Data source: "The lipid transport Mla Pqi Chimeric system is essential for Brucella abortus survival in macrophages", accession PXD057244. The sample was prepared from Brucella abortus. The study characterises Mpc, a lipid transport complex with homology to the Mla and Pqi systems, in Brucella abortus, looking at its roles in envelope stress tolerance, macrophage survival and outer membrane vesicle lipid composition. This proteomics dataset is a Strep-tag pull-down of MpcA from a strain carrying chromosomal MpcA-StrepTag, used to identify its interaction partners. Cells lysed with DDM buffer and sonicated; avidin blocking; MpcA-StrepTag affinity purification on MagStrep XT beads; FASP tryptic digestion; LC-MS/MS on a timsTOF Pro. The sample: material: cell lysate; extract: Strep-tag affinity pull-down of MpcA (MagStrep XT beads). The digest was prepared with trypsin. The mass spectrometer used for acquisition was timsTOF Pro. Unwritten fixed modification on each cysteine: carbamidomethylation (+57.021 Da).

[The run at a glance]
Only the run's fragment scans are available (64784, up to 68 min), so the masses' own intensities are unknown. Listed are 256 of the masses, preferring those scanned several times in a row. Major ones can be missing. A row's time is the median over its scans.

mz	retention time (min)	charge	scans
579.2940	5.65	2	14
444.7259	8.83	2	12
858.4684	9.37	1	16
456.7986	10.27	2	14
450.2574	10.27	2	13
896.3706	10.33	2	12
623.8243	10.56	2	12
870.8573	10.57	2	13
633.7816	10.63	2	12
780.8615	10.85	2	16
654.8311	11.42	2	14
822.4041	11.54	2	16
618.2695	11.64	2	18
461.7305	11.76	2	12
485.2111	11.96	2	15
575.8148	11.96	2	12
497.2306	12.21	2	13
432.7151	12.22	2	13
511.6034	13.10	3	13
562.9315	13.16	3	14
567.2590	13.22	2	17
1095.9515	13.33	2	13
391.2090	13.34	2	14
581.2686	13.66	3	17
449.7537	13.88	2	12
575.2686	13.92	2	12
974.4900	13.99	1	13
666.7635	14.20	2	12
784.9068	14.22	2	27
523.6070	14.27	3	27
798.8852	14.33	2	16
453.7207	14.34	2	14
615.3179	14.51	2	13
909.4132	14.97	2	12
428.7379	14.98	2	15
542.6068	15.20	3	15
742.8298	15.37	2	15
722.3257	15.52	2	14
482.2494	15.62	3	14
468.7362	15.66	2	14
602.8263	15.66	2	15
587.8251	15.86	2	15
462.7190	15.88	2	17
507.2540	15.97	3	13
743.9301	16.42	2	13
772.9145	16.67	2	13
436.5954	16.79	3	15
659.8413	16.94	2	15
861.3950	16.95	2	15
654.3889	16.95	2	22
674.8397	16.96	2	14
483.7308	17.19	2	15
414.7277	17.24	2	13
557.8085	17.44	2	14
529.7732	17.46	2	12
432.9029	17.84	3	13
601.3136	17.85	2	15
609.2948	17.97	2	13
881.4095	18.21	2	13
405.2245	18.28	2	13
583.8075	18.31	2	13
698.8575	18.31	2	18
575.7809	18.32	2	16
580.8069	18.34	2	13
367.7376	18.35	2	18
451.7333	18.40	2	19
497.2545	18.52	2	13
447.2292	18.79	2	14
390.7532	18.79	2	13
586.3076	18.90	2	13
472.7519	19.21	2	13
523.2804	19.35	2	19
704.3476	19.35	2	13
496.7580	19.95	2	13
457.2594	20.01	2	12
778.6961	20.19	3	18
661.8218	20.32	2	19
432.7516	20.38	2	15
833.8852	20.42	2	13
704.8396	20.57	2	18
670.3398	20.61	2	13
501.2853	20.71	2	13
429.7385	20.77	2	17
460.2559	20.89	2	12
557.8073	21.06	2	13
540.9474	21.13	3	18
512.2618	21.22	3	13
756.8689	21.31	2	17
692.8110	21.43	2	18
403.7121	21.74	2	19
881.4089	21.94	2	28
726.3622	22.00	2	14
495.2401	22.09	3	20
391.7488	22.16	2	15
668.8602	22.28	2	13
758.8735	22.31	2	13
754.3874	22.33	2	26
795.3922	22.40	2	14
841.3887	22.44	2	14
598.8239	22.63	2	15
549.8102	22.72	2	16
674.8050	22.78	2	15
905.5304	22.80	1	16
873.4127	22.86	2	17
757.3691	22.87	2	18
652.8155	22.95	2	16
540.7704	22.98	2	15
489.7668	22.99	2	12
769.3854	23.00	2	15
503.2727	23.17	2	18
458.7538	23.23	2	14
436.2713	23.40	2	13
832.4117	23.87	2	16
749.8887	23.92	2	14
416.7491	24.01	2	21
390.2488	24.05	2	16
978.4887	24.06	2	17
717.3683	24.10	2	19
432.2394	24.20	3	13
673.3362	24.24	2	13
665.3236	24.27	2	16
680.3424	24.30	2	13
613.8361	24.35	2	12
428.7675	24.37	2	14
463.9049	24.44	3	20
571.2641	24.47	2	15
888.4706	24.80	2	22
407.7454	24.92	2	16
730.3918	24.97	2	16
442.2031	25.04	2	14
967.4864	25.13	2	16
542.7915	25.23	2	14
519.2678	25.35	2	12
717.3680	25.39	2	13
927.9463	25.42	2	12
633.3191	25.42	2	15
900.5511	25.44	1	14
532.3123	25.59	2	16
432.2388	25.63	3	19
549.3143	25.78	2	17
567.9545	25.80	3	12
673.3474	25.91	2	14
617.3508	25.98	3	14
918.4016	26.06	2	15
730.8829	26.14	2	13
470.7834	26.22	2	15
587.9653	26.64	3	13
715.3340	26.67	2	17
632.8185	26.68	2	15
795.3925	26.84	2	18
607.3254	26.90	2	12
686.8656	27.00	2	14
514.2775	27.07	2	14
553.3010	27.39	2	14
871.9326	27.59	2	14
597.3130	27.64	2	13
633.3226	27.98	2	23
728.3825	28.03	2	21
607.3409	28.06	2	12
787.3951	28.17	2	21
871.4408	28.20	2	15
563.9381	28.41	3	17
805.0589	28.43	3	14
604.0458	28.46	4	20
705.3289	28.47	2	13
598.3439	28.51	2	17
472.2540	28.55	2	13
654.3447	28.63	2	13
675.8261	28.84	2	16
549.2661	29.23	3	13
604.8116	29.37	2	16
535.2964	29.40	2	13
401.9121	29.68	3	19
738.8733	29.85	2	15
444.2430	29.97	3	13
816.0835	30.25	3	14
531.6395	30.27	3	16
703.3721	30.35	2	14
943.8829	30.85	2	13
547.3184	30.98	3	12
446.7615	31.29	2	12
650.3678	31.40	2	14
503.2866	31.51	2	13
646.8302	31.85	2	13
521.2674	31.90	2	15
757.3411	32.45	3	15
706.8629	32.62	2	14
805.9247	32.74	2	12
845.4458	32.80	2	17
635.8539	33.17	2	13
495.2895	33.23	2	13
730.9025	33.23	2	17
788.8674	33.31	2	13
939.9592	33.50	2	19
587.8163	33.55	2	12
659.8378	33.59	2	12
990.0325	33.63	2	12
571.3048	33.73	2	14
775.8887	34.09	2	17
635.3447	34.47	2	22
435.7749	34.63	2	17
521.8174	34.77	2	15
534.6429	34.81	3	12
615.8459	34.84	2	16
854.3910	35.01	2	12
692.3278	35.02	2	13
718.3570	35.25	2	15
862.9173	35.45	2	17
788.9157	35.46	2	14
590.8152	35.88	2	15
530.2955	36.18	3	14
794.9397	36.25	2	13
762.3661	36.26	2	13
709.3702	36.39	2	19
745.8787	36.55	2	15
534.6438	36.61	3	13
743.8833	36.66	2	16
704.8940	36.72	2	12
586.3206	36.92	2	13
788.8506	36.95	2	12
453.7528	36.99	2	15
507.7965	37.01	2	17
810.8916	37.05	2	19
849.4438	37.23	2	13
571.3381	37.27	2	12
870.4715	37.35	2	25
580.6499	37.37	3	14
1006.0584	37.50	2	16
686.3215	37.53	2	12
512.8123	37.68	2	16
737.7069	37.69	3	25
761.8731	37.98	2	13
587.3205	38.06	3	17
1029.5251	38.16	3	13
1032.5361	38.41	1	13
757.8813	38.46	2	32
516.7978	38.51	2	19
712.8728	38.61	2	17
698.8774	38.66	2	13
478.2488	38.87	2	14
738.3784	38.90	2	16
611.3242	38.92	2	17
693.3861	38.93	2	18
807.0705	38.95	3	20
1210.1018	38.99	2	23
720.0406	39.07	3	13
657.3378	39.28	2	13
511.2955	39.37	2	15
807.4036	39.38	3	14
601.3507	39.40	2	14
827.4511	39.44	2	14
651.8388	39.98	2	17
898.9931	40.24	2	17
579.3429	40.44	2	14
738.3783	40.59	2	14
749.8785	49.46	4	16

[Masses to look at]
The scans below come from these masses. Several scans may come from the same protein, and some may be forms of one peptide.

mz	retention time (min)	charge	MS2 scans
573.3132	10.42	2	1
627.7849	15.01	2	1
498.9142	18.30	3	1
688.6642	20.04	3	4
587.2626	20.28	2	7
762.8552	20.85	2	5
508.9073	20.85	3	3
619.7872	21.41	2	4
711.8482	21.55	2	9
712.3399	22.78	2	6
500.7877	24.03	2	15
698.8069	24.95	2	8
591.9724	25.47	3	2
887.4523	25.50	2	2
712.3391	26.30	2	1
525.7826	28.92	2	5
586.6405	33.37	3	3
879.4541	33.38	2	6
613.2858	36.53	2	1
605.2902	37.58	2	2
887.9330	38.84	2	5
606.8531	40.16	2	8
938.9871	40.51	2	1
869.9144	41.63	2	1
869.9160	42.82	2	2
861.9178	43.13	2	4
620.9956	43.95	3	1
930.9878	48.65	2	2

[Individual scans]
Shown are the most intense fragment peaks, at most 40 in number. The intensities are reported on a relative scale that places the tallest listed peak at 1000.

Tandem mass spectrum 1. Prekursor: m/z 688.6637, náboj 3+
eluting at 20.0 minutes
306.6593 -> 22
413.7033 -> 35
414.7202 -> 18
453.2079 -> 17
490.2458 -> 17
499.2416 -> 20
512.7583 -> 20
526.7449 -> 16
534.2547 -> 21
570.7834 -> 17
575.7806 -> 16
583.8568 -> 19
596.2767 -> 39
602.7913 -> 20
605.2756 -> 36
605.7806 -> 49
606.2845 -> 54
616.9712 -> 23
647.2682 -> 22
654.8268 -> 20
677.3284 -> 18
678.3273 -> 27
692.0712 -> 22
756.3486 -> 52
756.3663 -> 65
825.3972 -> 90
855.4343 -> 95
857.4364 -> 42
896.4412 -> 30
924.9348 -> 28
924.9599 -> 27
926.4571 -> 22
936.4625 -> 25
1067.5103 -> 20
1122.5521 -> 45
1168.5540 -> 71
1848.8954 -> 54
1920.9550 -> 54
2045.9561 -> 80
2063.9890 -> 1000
Peptide: GSAPARTDVPDTAFDACGKK
Match confidence: good
Protein: Probable sugar-binding periplasmic protein (BruAb2_0537, O06875)
Fragment ions: {"y9-H2O 2+": 490.25, "y9 2+": 499.24, "b11 2+": 534.25, "b12-H2O 2+": 575.78, "y11-H2O 2+": 596.28, "y11 2+": 605.28, "y11 2+ iso1": 605.78, "y11 2+ iso2": 606.28, "y17 3+": 616.97, "internal PDTAFD": 647.27, "y12 2+": 654.83, "y6": 678.33, "b8": 756.37, "y7": 825.40, "b9": 855.43, "y8": 896.44, "y17 2+": 924.96, "b11": 1067.51, "b12": 1168.55, "y17": 1848.90, "precursor": 2063.99}

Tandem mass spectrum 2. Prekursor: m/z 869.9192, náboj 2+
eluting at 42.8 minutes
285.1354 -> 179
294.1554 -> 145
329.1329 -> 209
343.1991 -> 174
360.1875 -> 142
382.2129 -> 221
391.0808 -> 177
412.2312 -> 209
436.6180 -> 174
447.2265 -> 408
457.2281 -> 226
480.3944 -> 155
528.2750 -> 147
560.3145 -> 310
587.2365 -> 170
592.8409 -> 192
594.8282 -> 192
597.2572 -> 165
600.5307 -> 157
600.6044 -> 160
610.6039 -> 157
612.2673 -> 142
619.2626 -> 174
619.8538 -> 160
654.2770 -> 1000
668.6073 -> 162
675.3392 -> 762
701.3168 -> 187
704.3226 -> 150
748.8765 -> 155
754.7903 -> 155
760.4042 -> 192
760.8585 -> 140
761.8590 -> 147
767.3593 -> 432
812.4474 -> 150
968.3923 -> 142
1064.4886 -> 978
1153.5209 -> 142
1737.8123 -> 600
Peptide: AFIDLDPEALGSDTM[Oxidation]K
Match confidence: firm
Protein: Probable sugar-binding periplasmic protein (BruAb2_0537, O06875)
Fragment ions: {"b4": 447.23, "internal IDLD": 457.23, "b5": 560.31, "y5": 597.26, "y6": 654.28, "b6": 675.34, "y13 2+": 704.32, "y14 2+": 760.86, "y7": 767.36, "y10": 1064.49}

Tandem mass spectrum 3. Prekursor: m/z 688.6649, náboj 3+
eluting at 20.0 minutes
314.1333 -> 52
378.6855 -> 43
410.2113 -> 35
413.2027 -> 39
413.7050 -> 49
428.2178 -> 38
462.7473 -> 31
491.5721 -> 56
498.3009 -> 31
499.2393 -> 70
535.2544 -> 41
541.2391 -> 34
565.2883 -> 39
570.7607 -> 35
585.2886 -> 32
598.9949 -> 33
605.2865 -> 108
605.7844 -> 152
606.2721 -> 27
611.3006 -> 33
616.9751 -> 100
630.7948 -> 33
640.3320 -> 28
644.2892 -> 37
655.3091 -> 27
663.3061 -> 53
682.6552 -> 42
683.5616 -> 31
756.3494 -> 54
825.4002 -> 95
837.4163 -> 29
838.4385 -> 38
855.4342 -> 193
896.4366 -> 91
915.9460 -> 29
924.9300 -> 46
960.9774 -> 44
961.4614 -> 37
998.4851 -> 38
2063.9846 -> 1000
Same precursor as scan 1 and at about the same time. Recurring here: scan 1's b8, b9, y7, y8, y9 2+ and y11 2+.
Peptide: GSAPARTDVPDTAFDACGKK
Match confidence: good
Protein: Probable sugar-binding periplasmic protein (BruAb2_0537, O06875)
Fragment ions: {"internal PDT": 314.13, "b8 2+": 378.69, "y7 2+": 413.20, "b9 2+": 428.22, "y9 2+": 499.24, "y11 2+": 605.29, "y11 2+ iso1": 605.78, "b13-H2O 2+": 611.30, "precursor-H2O 3+": 682.66, "b8": 756.35, "y7": 825.40, "b9-H2O": 837.42, "b9": 855.43, "y8": 896.44, "y17-H2O 2+": 915.95, "precursor": 2063.98}

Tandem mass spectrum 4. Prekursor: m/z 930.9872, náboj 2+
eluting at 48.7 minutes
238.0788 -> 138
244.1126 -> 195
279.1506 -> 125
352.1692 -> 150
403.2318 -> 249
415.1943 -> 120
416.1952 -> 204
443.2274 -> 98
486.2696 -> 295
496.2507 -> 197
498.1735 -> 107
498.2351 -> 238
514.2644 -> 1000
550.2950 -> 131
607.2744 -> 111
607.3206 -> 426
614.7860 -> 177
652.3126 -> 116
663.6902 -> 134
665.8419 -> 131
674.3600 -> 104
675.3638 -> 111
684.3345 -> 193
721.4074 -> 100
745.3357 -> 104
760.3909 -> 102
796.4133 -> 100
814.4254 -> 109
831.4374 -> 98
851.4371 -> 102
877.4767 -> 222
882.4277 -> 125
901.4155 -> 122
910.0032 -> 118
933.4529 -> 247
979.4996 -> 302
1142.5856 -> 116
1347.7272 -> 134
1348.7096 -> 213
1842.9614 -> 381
Peptide: VTAGNAPTAVQMLGFDIR
Match confidence: good
Protein: Probable sugar-binding periplasmic protein (BruAb2_0537, O06875)
Fragment ions: {"y3": 403.23, "b5": 443.23, "a6": 486.27, "b6-H2O": 496.25, "b6": 514.26, "y4": 550.30, "y5": 607.32, "y12-NH3 2+": 665.84, "y12 2+": 674.36, "y7": 851.44, "y8": 979.50, "y12": 1347.73}

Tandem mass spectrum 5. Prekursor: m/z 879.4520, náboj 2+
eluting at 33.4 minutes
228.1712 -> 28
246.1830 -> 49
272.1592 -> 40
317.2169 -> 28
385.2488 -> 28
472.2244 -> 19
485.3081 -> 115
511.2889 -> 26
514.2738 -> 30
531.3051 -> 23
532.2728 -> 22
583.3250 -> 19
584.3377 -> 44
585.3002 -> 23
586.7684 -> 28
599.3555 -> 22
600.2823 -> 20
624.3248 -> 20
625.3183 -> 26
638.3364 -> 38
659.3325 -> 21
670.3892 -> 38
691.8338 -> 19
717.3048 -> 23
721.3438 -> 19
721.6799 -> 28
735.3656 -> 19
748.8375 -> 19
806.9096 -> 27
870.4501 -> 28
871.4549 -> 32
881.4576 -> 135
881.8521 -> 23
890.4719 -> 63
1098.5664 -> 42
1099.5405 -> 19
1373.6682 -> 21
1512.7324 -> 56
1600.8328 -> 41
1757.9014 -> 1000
Peptide: GTLLGSMAHGYANPAAVK
Match confidence: firm
Protein: Probable sugar-binding periplasmic protein (BruAb2_0537, O06875)
Fragment ions: {"y2-H2O": 228.17, "y2": 246.18, "b3": 272.16, "y3": 317.22, "b4": 385.25, "y5": 485.31, "b6-H2O": 511.29, "y10 2+": 514.27, "y6": 599.36, "y7": 670.39, "b15 2+": 721.34, "y15-NH3 2+": 735.37, "precursor-H2O 2+": 870.45, "y9": 890.47, "y11": 1098.57, "y14": 1373.67, "b16": 1512.73, "precursor": 1757.90}

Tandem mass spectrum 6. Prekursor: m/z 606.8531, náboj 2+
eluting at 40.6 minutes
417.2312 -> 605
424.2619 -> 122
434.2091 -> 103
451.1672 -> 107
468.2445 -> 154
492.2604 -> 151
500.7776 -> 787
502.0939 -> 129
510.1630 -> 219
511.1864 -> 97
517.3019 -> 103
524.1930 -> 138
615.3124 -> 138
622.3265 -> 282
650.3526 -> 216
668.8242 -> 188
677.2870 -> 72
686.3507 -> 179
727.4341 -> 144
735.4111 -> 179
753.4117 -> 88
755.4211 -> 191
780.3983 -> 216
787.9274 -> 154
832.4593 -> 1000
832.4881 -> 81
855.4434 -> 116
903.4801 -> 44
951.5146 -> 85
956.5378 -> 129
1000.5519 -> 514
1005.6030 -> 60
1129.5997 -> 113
Peptide: VIPAPLQEFAK
Match confidence: firm
Protein: Probable sugar-binding periplasmic protein (BruAb2_0537, O06875)
Fragment ions: {"internal PLQE": 468.24, "y9-NH3 2+": 492.26, "y9 2+": 500.78, "internal PLQEF": 615.31, "y5": 622.33, "internal PLQEFA": 686.35, "y6": 735.41, "y7": 832.46, "y8": 903.48, "y9": 1000.55}

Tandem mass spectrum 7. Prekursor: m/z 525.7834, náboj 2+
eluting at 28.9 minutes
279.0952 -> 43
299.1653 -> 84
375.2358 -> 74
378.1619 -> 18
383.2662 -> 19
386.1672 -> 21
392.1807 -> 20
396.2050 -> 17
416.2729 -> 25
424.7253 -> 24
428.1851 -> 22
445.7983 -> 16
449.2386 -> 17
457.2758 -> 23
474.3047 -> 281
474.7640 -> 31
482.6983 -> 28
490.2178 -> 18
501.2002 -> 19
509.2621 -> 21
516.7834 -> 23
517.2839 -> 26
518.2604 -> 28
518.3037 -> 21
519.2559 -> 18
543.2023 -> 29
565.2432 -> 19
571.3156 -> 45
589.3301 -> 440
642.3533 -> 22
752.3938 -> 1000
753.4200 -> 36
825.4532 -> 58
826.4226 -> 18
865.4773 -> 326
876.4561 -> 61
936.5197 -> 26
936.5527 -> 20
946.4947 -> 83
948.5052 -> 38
Peptide: NAIYDVVTR
Match confidence: firm
Protein: Probable sugar-binding periplasmic protein (BruAb2_0537, O06875)
Fragment ions: {"y3": 375.24, "internal IYD": 392.18, "y7-NH3 2+": 424.73, "y4-NH3": 457.28, "y4": 474.30, "precursor-H2O 2+": 516.78, "precursor-H2O 2+ iso1": 517.28, "y5-H2O": 571.32, "y5": 589.33, "y6": 752.39, "y7": 865.48, "b8": 876.46, "y8": 936.52}

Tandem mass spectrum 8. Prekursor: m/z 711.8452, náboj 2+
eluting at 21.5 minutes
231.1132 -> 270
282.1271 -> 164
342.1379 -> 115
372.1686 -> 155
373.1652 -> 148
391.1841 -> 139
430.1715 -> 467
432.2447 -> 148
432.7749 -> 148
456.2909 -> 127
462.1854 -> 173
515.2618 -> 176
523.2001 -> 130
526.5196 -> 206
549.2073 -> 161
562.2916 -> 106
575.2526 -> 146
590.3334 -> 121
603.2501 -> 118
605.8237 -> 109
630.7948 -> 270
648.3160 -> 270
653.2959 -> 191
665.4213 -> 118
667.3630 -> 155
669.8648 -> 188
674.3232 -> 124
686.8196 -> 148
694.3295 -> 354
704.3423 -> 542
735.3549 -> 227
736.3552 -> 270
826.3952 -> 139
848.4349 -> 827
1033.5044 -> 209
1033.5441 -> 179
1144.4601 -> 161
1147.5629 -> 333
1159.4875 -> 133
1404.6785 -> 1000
Peptide: QFNGQLSSEDAVK
Match confidence: firm
Protein: Probable sugar-binding periplasmic protein (BruAb2_0537, O06875)
Fragment ions: {"b3-H2O": 372.17, "b4-NH3": 430.17, "y4": 432.24, "b5": 575.25, "y6": 648.32, "y7": 735.35, "y8": 848.43, "y10": 1033.50, "y11": 1147.56, "b11-H2O": 1159.49}

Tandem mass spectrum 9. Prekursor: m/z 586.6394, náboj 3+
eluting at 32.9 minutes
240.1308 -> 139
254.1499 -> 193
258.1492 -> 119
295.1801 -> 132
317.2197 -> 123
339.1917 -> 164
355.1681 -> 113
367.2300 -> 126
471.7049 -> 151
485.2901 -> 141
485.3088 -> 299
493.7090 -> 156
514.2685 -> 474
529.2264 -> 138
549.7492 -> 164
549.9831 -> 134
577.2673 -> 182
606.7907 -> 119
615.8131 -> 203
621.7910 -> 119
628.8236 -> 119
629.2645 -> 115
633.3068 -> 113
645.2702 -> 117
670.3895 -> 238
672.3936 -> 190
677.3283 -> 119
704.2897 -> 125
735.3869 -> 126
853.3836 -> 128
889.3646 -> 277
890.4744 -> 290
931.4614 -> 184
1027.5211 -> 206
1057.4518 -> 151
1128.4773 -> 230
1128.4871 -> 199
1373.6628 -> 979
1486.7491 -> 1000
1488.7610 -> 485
Same neutral mass as scan 5, at another charge. The peaks in common include scan 5's y3, y5, y7, y9, y10 2+ and y14.
Peptide: GTLLGSMAHGYANPAAVK
Match confidence: good
Protein: Probable sugar-binding periplasmic protein (BruAb2_0537, O06875)
Fragment ions: {"b3-H2O": 254.15, "y3": 317.22, "y5": 485.31, "y10 2+": 514.27, "y12-NH3 2+": 606.79, "y7": 670.39, "y9": 890.47, "y14": 1373.66, "y15": 1486.75}

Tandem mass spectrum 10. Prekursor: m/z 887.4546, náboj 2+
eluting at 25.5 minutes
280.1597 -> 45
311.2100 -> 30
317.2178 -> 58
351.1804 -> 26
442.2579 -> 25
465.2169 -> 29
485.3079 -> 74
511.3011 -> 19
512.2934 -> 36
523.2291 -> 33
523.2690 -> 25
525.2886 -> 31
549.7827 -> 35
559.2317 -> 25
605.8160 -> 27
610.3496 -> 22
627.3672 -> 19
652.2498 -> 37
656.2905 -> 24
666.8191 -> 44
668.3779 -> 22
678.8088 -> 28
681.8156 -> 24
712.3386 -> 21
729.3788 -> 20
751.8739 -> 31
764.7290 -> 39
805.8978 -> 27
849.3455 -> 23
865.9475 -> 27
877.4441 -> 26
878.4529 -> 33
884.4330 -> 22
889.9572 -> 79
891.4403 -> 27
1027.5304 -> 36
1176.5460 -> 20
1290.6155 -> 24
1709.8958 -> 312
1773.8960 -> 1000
Peptide: GTLLGSM[Oxidation]AHGYANPAAVK
Match confidence: good
Protein: Probable sugar-binding periplasmic protein (BruAb2_0537, O06875)
Fragment ions: {"y3": 317.22, "y5": 485.31, "y11 2+": 549.78, "y13 2+": 666.82, "y15 2+": 751.87, "precursor-H2O 2+": 878.45, "b9": 884.43, "y10": 1027.53, "precursor": 1773.90}

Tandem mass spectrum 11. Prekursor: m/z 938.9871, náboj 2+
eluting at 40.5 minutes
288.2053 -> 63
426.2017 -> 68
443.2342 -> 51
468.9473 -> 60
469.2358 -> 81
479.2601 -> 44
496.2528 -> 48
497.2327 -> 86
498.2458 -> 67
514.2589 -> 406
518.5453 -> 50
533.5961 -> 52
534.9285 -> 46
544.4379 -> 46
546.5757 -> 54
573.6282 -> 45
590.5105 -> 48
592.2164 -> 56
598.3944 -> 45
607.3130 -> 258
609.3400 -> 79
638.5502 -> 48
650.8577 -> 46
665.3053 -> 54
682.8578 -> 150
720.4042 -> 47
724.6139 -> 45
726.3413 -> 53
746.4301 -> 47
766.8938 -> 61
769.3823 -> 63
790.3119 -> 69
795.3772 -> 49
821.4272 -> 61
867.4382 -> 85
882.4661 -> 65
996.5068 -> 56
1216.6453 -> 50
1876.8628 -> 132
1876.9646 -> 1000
Against scan 4, the neutral mass is about 16.00 Da heavier. Shared peaks include that scan's b6 and y5. Shifted by that mass: that scan's y7 to 867.44.
Peptide: VTAGNAPTAVQM[Oxidation]LGFDIR
Match confidence: good
Protein: Probable sugar-binding periplasmic protein (BruAb2_0537, O06875)
Fragment ions: {"y2": 288.21, "b5-NH3": 426.20, "b6-H2O": 496.25, "b6-NH3": 497.23, "b6": 514.26, "y5": 607.31, "y6": 720.40, "y7": 867.44, "b10": 882.47, "precursor": 1876.96}

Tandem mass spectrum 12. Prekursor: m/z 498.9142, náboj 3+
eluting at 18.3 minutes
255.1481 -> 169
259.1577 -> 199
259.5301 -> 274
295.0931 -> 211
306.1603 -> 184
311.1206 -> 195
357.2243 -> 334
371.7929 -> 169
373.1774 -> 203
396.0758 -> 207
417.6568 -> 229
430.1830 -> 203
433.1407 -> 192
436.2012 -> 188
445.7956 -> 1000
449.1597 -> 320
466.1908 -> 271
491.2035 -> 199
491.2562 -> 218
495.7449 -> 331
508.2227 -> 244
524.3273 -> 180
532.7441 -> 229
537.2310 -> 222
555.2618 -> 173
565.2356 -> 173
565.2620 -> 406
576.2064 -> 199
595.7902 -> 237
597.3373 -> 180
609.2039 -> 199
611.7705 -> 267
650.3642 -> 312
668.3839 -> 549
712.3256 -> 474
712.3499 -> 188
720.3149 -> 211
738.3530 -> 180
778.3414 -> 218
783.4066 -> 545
Peptide: AGKKPGEDFVCMR
Match confidence: firm
Protein: Probable sugar-binding periplasmic protein (BruAb2_0537, O06875)
Fragment ions: {"y2": 306.16, "y3-NH3": 449.16, "y3": 466.19, "y4": 565.26, "b7-H2O": 650.36, "b7": 668.38, "y5": 712.33, "y12 2+": 712.35, "b8": 783.41}

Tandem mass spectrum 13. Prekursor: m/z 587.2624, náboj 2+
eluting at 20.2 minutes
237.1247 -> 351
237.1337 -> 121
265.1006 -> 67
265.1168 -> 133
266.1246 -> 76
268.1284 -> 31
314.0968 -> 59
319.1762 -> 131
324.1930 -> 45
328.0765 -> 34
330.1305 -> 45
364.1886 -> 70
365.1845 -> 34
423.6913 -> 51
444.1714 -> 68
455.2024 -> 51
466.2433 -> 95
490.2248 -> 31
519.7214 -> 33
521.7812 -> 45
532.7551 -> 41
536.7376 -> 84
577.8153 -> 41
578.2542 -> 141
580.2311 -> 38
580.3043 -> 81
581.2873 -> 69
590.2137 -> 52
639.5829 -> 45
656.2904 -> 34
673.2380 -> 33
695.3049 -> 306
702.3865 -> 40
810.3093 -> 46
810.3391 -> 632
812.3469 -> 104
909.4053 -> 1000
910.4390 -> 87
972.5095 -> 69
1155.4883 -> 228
Peptide: TYVDDNFSGR
Match confidence: firm
Protein: Probable sugar-binding periplasmic protein (BruAb2_0537, O06875)
Fragment ions: {"a2": 237.12, "b2": 265.12, "y3": 319.18, "internal VDD": 330.13, "b3": 364.19, "internal VDDN": 444.17, "y8 2+": 455.20, "y4": 466.24, "y9 2+": 536.74, "precursor-H2O 2+": 578.25, "y6": 695.30, "y7": 810.34, "y8": 909.41}

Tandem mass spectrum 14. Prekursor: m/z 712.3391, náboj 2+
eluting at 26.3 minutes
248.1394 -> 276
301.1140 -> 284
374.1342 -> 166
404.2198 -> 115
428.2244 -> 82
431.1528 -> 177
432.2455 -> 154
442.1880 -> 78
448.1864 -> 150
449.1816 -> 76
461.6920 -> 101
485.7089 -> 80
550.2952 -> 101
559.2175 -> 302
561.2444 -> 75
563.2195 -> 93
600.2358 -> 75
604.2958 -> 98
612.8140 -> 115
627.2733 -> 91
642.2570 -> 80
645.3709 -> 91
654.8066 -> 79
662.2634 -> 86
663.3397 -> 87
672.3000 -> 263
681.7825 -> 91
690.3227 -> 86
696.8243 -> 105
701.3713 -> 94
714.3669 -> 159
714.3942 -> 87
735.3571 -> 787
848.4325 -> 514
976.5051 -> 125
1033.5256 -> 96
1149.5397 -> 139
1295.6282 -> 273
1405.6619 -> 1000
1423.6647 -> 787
Relative to scan 8, the neutral mass is about 0.99 Da heavier. The peaks in common include that scan's y4, y7, y8 and y10.
Peptide: QFN[Deamidated]GQLSSEDAVK
Match confidence: good
Protein: Probable sugar-binding periplasmic protein (BruAb2_0537, O06875)
Fragment ions: {"a2": 248.14, "internal N[Deamidated]GQ": 301.11, "b3-NH3": 374.13, "b4-NH3": 431.15, "y4": 432.25, "b4": 448.19, "b5-NH3": 559.22, "b6-NH3": 672.30, "y7": 735.36, "y8": 848.43, "y9": 976.51, "y10": 1033.53, "y12": 1295.63}

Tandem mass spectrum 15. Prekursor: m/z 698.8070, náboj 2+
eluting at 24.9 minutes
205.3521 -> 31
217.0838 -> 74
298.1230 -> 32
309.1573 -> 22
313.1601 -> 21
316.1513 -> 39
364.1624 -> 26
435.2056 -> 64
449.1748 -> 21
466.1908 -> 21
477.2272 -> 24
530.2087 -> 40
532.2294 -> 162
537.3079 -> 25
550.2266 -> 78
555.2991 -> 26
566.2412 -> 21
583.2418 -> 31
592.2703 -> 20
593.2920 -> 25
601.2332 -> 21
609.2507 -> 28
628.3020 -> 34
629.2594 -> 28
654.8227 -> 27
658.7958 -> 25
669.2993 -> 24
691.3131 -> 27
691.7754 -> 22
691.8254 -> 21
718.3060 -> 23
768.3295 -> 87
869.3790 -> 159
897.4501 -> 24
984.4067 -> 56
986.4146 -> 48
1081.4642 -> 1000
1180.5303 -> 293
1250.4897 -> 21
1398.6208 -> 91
Peptide: TDVPDTAFDACGK
Match confidence: firm
Protein: Probable sugar-binding periplasmic protein (BruAb2_0537, O06875)
Fragment ions: {"b2": 217.08, "b3": 316.15, "y3": 364.16, "y4": 435.21, "y10-H2O 2+": 532.23, "y5": 550.23, "y7": 768.33, "y8": 869.38, "y9": 984.41, "y10": 1081.46, "y11": 1180.53, "b12": 1250.49}

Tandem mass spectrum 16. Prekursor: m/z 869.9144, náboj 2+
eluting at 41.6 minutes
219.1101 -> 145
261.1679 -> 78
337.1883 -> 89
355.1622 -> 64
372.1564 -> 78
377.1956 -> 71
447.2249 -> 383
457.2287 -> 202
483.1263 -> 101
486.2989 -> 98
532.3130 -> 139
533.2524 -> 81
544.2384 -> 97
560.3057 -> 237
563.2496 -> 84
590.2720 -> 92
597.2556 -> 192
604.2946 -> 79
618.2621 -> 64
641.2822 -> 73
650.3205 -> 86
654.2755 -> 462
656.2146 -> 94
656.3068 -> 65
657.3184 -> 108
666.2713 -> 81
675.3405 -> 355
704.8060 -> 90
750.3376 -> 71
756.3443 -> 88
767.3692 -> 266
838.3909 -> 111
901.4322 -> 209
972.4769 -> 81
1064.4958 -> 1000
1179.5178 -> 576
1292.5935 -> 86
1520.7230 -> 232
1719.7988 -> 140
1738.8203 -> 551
Same precursor as scan 2. Recurring here: that scan's b4, b5, b6, y5, y6, y7 and y10.
Peptide: AFIDLDPEALGSDTM[Oxidation]K
Match confidence: firm
Protein: Probable sugar-binding periplasmic protein (BruAb2_0537, O06875)
Fragment ions: {"b2": 219.11, "b4": 447.22, "internal IDLD": 457.23, "a5": 532.31, "b5": 560.31, "y11 2+": 590.27, "y5": 597.26, "y6": 654.28, "b6-H2O": 657.32, "b6": 675.34, "y7-NH3": 750.34, "y7": 767.37, "y8": 838.39, "b8": 901.43, "b9": 972.48, "y10": 1064.50, "y11": 1179.52, "y12": 1292.59, "y14": 1520.72, "precursor": 1738.82}

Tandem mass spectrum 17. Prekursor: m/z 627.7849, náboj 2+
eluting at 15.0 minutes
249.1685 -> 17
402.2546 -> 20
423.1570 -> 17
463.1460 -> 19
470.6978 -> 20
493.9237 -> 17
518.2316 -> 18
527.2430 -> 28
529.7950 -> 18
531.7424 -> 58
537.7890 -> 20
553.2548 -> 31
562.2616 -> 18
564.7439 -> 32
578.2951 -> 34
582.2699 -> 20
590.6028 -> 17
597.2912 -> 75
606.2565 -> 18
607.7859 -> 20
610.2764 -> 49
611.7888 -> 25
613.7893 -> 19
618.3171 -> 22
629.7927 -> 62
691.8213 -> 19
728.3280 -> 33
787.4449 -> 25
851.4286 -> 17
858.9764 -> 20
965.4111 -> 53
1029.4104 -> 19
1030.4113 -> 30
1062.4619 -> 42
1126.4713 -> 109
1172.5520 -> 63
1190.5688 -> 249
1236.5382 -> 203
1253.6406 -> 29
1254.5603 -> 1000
Peptide: KPGEDFVCM[Oxidation]R
Match confidence: good
Protein: Probable sugar-binding periplasmic protein (BruAb2_0537, O06875)
Fragment ions: {"b5": 527.24, "y5": 728.33, "y8-CH4SO": 965.41, "y8": 1029.41, "y9-CH4SO": 1062.46, "y9": 1126.47, "precursor": 1254.56}

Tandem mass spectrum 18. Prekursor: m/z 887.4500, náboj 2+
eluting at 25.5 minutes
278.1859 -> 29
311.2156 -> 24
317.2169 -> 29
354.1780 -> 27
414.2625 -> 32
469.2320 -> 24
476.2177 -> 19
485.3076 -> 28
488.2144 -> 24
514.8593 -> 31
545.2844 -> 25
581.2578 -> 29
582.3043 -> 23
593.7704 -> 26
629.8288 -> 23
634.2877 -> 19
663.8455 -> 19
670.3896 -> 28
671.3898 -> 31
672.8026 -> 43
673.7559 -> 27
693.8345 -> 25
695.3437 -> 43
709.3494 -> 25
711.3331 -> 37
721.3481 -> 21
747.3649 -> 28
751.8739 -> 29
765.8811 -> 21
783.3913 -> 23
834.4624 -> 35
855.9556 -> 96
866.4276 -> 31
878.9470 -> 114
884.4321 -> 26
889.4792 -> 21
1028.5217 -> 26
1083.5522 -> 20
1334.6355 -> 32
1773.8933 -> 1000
Same precursor as scan 10 and at about the same time. The peaks in common include that scan's b9, y3, y5 and y15 2+.
Peptide: GTLLGSM[Oxidation]AHGYANPAAVK
Match confidence: good
Protein: Probable sugar-binding periplasmic protein (BruAb2_0537, O06875)
Fragment ions: {"y3": 317.22, "y5": 485.31, "y7": 670.39, "b14 2+": 693.83, "y14 2+": 695.34, "b8": 747.36, "y15 2+": 751.87, "b9-H2O": 866.43, "precursor-NH3 2+": 878.95, "b9": 884.43, "precursor": 1773.89}

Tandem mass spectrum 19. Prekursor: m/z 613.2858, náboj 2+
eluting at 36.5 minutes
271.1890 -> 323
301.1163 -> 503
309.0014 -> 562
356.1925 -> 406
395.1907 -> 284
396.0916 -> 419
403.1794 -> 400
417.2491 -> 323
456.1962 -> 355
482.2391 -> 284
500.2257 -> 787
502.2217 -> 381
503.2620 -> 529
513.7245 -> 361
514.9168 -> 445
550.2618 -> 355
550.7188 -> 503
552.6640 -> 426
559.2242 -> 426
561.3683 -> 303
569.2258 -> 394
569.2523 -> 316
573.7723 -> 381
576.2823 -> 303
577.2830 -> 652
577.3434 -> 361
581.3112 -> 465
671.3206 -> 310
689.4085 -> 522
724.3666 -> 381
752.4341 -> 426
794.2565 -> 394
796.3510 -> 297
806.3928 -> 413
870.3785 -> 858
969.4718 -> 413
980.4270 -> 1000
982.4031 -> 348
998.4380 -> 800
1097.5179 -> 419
Peptide: AGVQFM[Oxidation]GDWAK
Match confidence: firm
Protein: Probable sugar-binding periplasmic protein (BruAb2_0537, O06875)
Fragment ions: {"b4": 356.19, "y4-NH3": 502.22, "b5": 503.26, "y10-NH3 2+": 569.25, "y5": 576.28, "y7": 870.38, "y8-H2O": 980.43, "y8": 998.44, "y9": 1097.52}

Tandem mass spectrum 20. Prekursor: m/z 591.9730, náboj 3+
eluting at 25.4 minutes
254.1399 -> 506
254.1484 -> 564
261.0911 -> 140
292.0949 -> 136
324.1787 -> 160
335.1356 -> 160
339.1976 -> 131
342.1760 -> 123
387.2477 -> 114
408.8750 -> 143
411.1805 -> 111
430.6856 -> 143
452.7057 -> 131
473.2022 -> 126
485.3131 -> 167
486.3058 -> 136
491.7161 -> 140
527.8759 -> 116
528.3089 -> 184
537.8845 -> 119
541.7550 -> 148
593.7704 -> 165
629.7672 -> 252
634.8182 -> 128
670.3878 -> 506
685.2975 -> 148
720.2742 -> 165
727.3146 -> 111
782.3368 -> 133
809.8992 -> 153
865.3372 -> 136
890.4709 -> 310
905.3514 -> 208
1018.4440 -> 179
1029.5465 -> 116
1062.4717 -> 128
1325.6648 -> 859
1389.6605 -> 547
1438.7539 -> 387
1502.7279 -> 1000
Relative to scan 9, this peptide measures about 16.00 Da heavier. Recurring here: scan 9's y5, y7 and y9. Shifted by that mass: scan 9's y14 to 1389.66, y15 to 1502.73.
Peptide: GTLLGSM[Oxidation]AHGYANPAAVK
Match confidence: good
Protein: Probable sugar-binding periplasmic protein (BruAb2_0537, O06875)
Fragment ions: {"b3-H2O": 254.15, "internal GSM[Oxidation]": 292.09, "y5": 485.31, "y7": 670.39, "y9": 890.47, "y14-CH4SO": 1325.66, "y14": 1389.66, "y15": 1502.73}

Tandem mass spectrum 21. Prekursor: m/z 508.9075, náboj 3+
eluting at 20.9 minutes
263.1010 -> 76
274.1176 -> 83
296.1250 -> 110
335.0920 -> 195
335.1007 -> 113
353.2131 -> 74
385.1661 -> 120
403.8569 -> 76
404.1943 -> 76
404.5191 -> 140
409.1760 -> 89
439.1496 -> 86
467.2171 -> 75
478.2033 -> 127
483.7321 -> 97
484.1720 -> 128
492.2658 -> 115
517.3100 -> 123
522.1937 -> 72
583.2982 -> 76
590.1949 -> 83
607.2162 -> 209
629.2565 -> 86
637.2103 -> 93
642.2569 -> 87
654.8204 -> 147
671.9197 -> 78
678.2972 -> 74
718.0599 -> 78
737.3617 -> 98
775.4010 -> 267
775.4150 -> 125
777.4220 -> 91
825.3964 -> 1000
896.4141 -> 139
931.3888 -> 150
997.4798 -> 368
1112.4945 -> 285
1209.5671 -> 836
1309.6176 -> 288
Relative to scan 15, the neutral mass is about 128.10 Da heavier. Moved by the same mass: scan 15's y3 to 492.27 (y4 here), y7 to 896.41 (y8 here), y8 to 997.48 (y9 here), y9 to 1112.49 (y10 here), y10 to 1209.57 (y11 here).
Peptide: TDVPDTAFDACGKK
Match confidence: firm
Protein: Probable sugar-binding periplasmic protein (BruAb2_0537, O06875)
Fragment ions: {"y11 3+": 403.86, "y7-H2O 2+": 404.19, "y4": 492.27, "y12 2+": 654.82, "y7": 825.40, "y8": 896.41, "y9": 997.48, "y10": 1112.49, "y11": 1209.57}

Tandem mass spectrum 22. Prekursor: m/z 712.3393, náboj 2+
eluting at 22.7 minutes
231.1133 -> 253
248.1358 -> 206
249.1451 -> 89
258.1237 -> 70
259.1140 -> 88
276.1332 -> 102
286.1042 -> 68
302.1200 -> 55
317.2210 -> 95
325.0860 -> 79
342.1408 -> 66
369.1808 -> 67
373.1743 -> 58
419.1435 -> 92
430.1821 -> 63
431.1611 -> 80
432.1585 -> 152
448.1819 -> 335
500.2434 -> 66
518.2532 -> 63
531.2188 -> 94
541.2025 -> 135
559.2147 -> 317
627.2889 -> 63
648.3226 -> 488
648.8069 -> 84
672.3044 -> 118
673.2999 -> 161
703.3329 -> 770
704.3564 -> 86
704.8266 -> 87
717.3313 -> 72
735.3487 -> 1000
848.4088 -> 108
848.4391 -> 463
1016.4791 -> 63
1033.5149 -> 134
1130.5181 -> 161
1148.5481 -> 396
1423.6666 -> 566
The same precursor as scan 14, but 4 min earlier. Recurring here: scan 14's b4, y7, y8 and y10.
Peptide: QFN[Deamidated]GQLSSEDAVK
Match confidence: firm
Protein: Probable sugar-binding periplasmic protein (BruAb2_0537, O06875)
Fragment ions: {"a2": 248.14, "b2-H2O": 258.12, "b2": 276.13, "y3": 317.22, "internal SSED": 419.14, "b4-NH3": 431.16, "b4": 448.18, "b5-NH3": 559.21, "y6": 648.32, "b6-NH3": 672.30, "precursor-H2O 2+": 703.33, "y7-H2O": 717.33, "y7": 735.35, "y8": 848.44, "y10-NH3": 1016.48, "y10": 1033.51, "y11-H2O": 1130.52, "y11": 1148.55, "precursor": 1423.67}

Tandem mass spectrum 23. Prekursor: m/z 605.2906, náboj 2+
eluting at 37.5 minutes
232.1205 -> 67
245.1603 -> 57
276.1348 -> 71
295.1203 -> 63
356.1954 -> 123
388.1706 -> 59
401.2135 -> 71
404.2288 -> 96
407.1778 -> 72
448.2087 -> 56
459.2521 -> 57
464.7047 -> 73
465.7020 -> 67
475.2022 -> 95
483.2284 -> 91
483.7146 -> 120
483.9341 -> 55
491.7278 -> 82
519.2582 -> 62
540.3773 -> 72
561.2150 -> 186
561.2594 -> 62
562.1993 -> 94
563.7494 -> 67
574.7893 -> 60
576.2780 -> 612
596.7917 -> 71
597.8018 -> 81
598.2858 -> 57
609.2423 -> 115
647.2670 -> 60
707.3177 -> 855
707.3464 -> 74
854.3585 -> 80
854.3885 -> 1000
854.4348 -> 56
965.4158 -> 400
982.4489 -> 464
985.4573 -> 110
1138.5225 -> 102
Compared with scan 19, this peptide measures about 15.99 Da lighter. Recurring here: scan 19's b4 and y5. Moved by the same mass: that scan's y7 to 854.39, y8 to 982.45.
Peptide: AGVQFMGDWAK
Match confidence: firm
Protein: Probable sugar-binding periplasmic protein (BruAb2_0537, O06875)
Fragment ions: {"internal QF": 276.13, "b4": 356.20, "y3": 404.23, "internal QFM": 407.18, "y8 2+": 491.73, "y4": 519.26, "y10-NH3 2+": 561.26, "y5": 576.28, "y6": 707.32, "y7": 854.39, "y8-NH3": 965.42, "y8": 982.45}

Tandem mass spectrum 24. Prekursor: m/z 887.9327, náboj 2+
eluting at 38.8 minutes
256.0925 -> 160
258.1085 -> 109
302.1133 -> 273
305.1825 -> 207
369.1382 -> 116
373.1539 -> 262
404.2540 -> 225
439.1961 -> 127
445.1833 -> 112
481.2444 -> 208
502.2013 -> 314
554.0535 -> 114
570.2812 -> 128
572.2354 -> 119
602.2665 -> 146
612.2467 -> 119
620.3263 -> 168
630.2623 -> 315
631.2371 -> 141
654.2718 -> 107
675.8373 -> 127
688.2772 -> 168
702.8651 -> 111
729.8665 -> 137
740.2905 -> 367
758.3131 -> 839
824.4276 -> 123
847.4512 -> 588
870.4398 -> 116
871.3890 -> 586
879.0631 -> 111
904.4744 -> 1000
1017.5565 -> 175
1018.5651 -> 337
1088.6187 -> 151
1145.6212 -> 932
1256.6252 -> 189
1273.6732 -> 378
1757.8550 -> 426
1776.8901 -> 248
Peptide: DWAEQGALGNLDTVASK
Match confidence: firm
Protein: Probable sugar-binding periplasmic protein (BruAb2_0537, O06875)
Fragment ions: {"internal EQ": 258.11, "b2": 302.11, "y3": 305.18, "b3": 373.15, "y4": 404.25, "b4": 502.20, "b5-H2O": 612.25, "y6": 620.33, "b5": 630.26, "b7-H2O": 740.29, "b7": 758.31, "y8": 847.45, "b8": 871.39, "y9": 904.47, "y10": 1017.56, "y12": 1145.62, "y13": 1273.67}

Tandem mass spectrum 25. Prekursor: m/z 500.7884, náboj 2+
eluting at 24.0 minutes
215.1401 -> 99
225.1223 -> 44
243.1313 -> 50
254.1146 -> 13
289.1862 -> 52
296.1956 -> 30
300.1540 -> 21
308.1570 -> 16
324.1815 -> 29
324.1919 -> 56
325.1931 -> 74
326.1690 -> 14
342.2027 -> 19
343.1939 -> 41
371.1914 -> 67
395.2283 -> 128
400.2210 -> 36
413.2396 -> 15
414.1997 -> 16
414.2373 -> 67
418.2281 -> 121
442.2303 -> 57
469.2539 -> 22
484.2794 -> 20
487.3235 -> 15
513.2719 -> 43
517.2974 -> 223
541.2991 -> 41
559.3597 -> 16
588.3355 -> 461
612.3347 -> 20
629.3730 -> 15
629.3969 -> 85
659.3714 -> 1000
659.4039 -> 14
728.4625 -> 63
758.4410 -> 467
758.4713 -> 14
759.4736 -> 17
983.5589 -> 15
Peptide: ELVAAVEAAK
Match confidence: firm
Protein: Probable sugar-binding periplasmic protein (BruAb2_0537, O06875)
Fragment ions: {"a2": 215.14, "b2-H2O": 225.12, "b2": 243.13, "y3": 289.19, "internal AVE": 300.15, "b3-H2O": 324.19, "b3": 342.20, "internal AAVE": 371.19, "b4-H2O": 395.23, "y4-H2O": 400.22, "b4": 413.24, "y4": 418.23, "b5": 484.28, "y5": 517.30, "y6": 588.34, "y7": 659.37, "y8": 758.44}

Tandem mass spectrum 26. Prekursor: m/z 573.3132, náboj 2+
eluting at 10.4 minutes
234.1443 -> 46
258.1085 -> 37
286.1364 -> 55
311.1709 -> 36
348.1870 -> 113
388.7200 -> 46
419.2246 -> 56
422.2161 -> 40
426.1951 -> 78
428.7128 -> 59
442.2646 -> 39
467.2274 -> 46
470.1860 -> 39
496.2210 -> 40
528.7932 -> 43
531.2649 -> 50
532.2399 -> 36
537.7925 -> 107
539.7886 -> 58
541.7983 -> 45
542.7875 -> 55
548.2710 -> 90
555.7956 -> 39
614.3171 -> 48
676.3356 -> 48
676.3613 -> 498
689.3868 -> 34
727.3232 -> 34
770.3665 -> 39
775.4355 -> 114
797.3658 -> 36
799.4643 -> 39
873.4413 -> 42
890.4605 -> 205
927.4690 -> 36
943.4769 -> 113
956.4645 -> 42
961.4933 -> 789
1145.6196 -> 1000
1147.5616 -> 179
Peptide: AIADVKEANSK
Match confidence: firm
Protein: Probable sugar-binding periplasmic protein (BruAb2_0537, O06875)
Fragment ions: {"y2": 234.14, "y3": 348.19, "y4": 419.22, "y10 2+": 537.79, "y5": 548.27, "y6": 676.36, "y7": 775.44, "y8": 890.46, "y9-H2O": 943.48, "y9": 961.49, "precursor": 1145.62}

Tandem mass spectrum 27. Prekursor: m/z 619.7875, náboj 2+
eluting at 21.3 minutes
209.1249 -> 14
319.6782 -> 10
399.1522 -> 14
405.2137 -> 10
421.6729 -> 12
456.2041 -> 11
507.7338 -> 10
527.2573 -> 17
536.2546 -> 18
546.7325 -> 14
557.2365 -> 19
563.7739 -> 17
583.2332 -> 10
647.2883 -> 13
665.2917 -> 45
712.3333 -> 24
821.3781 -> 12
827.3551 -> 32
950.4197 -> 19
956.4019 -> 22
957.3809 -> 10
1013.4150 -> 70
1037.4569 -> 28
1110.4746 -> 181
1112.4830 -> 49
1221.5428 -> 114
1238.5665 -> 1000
Compared with scan 17, the neutral mass is about 15.99 Da lighter. Shifted by that mass: that scan's y5 to 712.33, y8 to 1013.42, y9 to 1110.47.
Peptide: KPGEDFVCMR
Match confidence: firm
Protein: Probable sugar-binding periplasmic protein (BruAb2_0537, O06875)
Fragment ions: {"y9-H2O 2+": 546.73, "y5": 712.33, "y6": 827.36, "y7": 956.40, "y8": 1013.42, "y9": 1110.47, "precursor": 1238.57}
Likely also present: SLSEGVEMTER [z=2] - y3 405.21, y4 536.25, y5 665.29, y9 1037.46

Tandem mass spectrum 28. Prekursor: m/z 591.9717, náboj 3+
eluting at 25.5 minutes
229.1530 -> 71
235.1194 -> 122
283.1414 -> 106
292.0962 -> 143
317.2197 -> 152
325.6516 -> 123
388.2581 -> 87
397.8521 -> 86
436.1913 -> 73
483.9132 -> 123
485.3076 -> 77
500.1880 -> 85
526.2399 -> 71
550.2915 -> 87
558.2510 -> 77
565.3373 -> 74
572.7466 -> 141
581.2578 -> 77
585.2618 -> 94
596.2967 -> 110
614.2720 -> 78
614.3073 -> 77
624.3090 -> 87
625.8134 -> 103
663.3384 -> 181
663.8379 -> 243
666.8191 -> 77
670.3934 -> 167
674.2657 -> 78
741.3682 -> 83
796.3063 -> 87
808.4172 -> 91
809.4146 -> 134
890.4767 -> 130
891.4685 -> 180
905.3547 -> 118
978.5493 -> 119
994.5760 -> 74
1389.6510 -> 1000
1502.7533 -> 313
Same neutral mass as scan 10, in a different charge state and at about the same time. Shared peaks include that scan's y3, y5 and y13 2+.
Peptide: GTLLGSM[Oxidation]AHGYANPAAVK
Match confidence: firm
Protein: Probable sugar-binding periplasmic protein (BruAb2_0537, O06875)
Fragment ions: {"y2-NH3": 229.15, "internal ANP": 283.14, "internal GSM[Oxidation]": 292.10, "y3": 317.22, "y4": 388.26, "y5": 485.31, "y13 2+": 666.82, "y7": 670.39, "y16 2+": 808.42, "y9": 890.48, "y14": 1389.65, "y15": 1502.75}

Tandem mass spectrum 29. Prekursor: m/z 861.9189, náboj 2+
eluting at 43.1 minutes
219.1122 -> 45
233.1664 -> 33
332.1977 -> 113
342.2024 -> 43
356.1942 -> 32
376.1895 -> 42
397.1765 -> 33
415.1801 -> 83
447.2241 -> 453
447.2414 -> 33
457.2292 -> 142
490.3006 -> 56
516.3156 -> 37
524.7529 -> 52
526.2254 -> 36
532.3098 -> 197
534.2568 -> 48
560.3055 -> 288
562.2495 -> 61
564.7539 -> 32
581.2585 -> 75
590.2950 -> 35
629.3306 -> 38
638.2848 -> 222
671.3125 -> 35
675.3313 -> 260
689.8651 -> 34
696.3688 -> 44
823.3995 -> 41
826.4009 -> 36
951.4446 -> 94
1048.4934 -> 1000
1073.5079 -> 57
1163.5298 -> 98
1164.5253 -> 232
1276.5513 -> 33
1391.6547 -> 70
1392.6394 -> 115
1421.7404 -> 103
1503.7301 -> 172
Relative to scan 16, this peptide measures about 15.99 Da lighter. The peaks in common include that scan's b2, b4, b5 and b6. Moved by the same mass: scan 16's y5 to 581.26, y6 to 638.28, y10 to 1048.49, y11 to 1163.53.
Peptide: AFIDLDPEALGSDTMK
Match confidence: firm
Protein: Probable sugar-binding periplasmic protein (BruAb2_0537, O06875)
Fragment ions: {"b2": 219.11, "b3": 332.20, "internal IDL": 342.20, "internal FID": 376.19, "b4": 447.22, "internal IDLD": 457.23, "y10 2+": 524.75, "a5": 532.31, "b5": 560.31, "y5": 581.26, "y6": 638.28, "b6": 675.33, "y15 2+": 826.40, "y9": 951.44, "y10": 1048.49, "y11": 1163.53, "y13": 1391.65}

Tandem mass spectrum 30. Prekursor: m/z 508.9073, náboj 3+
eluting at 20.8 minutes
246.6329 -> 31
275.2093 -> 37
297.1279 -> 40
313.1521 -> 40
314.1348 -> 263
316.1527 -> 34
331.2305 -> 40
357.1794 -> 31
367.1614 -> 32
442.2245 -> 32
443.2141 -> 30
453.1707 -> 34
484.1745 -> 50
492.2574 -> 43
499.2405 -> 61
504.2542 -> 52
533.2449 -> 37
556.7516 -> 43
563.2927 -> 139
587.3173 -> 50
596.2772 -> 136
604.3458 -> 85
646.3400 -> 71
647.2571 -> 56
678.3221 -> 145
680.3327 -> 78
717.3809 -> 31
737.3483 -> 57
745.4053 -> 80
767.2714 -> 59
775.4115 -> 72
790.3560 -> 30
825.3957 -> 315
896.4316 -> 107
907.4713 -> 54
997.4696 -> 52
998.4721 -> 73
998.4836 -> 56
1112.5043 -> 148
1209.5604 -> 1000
Same precursor as scan 21 and at about the same time. Recurring here: that scan's y4, y7, y8, y9, y10 and y11.
Peptide: TDVPDTAFDACGKK
Match confidence: firm
Protein: Probable sugar-binding periplasmic protein (BruAb2_0537, O06875)
Fragment ions: {"y4 2+": 246.63, "y2": 275.21, "internal PDT": 314.13, "b3": 316.15, "y4": 492.26, "y9 2+": 499.24, "y10 2+": 556.75, "y5": 563.29, "y11-H2O 2+": 596.28, "y6": 678.32, "y7": 825.40, "y8": 896.43, "y9": 997.47, "y10": 1112.50, "y11": 1209.56}

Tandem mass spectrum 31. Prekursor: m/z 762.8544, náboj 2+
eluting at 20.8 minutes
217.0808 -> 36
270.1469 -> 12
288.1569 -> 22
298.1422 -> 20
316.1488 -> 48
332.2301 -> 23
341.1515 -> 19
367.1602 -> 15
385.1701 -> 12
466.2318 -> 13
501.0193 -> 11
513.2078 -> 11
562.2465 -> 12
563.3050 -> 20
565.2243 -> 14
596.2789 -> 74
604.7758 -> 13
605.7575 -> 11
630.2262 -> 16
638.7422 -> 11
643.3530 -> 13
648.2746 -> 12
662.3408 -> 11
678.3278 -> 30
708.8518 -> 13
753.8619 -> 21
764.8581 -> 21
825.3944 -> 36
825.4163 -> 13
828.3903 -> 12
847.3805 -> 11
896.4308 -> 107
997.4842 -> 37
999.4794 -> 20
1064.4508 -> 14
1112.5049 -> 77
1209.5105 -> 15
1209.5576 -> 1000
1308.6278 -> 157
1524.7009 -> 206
Same neutral mass as scan 30, at another charge and at about the same time. The peaks in common include scan 30's b3, y5, y6, y7, y8, y9, y10 and y11.
Peptide: TDVPDTAFDACGKK
Match confidence: firm
Protein: Probable sugar-binding periplasmic protein (BruAb2_0537, O06875)
Fragment ions: {"b2": 217.08, "a3": 288.16, "b3-H2O": 298.14, "b3": 316.15, "y3": 332.23, "internal PDTA": 385.17, "y5": 563.31, "y11-H2O 2+": 596.28, "y6": 678.33, "precursor-H2O 2+": 753.86, "y7": 825.39, "b8": 847.38, "y8": 896.43, "y9": 997.48, "y10": 1112.50, "y11": 1209.56, "y12": 1308.63, "precursor": 1524.70}

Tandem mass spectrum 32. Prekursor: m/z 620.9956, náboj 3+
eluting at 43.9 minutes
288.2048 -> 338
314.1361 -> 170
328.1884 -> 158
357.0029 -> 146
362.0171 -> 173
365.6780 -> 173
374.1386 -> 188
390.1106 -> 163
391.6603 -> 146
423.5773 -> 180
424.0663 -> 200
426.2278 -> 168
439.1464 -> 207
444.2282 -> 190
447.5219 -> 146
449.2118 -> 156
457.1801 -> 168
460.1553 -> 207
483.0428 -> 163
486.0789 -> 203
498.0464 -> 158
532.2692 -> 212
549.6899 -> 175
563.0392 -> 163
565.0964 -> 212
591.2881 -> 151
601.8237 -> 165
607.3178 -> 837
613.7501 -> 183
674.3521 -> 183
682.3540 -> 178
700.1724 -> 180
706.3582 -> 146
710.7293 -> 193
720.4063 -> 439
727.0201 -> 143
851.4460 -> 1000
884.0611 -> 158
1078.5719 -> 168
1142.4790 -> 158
Same neutral mass as scan 4, in a different charge state, but 5 min earlier. The peaks in common include scan 4's y5, y7 and y12 2+.
Peptide: VTAGNAPTAVQMLGFDIR
Match confidence: good
Protein: Probable sugar-binding periplasmic protein (BruAb2_0537, O06875)
Fragment ions: {"y2": 288.20, "y7 2+": 426.23, "y5": 607.32, "y12 2+": 674.35, "y6": 720.41, "y7": 851.45, "y9": 1078.57}

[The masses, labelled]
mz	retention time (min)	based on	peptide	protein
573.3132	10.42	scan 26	AIADVKEANSK	BruAb2_0537
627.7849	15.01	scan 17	KPGEDFVCM[Oxidation]R	BruAb2_0537
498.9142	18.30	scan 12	AGKKPGEDFVCMR	BruAb2_0537
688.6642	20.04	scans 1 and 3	GSAPARTDVPDTAFDACGKK	BruAb2_0537
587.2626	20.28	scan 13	TYVDDNFSGR	BruAb2_0537
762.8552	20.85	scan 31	TDVPDTAFDACGKK	BruAb2_0537
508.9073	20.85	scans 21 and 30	TDVPDTAFDACGKK	BruAb2_0537
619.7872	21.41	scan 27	KPGEDFVCMR	BruAb2_0537
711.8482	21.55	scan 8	QFNGQLSSEDAVK	BruAb2_0537
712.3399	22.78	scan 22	QFN[Deamidated]GQLSSEDAVK	BruAb2_0537
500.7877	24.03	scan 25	ELVAAVEAAK	BruAb2_0537
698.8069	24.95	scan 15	TDVPDTAFDACGK	BruAb2_0537
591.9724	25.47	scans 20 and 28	GTLLGSM[Oxidation]AHGYANPAAVK	BruAb2_0537
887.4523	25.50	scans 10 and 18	GTLLGSM[Oxidation]AHGYANPAAVK	BruAb2_0537
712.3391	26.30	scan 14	QFN[Deamidated]GQLSSEDAVK	BruAb2_0537
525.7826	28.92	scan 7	NAIYDVVTR	BruAb2_0537
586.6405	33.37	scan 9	GTLLGSMAHGYANPAAVK	BruAb2_0537
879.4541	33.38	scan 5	GTLLGSMAHGYANPAAVK	BruAb2_0537
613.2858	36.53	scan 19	AGVQFM[Oxidation]GDWAK	BruAb2_0537
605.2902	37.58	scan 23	AGVQFMGDWAK	BruAb2_0537
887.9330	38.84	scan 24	DWAEQGALGNLDTVASK	BruAb2_0537
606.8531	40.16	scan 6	VIPAPLQEFAK	BruAb2_0537
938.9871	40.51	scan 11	VTAGNAPTAVQM[Oxidation]LGFDIR	BruAb2_0537
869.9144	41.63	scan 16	AFIDLDPEALGSDTM[Oxidation]K	BruAb2_0537
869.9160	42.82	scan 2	AFIDLDPEALGSDTM[Oxidation]K	BruAb2_0537
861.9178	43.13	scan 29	AFIDLDPEALGSDTMK	BruAb2_0537
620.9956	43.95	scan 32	VTAGNAPTAVQMLGFDIR	BruAb2_0537
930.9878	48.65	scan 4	VTAGNAPTAVQMLGFDIR	BruAb2_0537

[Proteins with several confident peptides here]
- Scans 1, 2, 3, 4, 5, 6, 7, 8, 9, 10, 11, 12, 13, 14, 15, 16, 17, 18, 19, 20, 21, 22, 23, 24, 25, 26, 27, 28, 29, 30, 31 and 32: 16 peptides of Probable sugar-binding periplasmic protein (BruAb2_0537, O06875). These scans cover residues 83-117, 123-133, 215-230, 241-250, 264-274, 280-292 and 341-421 of its 421 residues.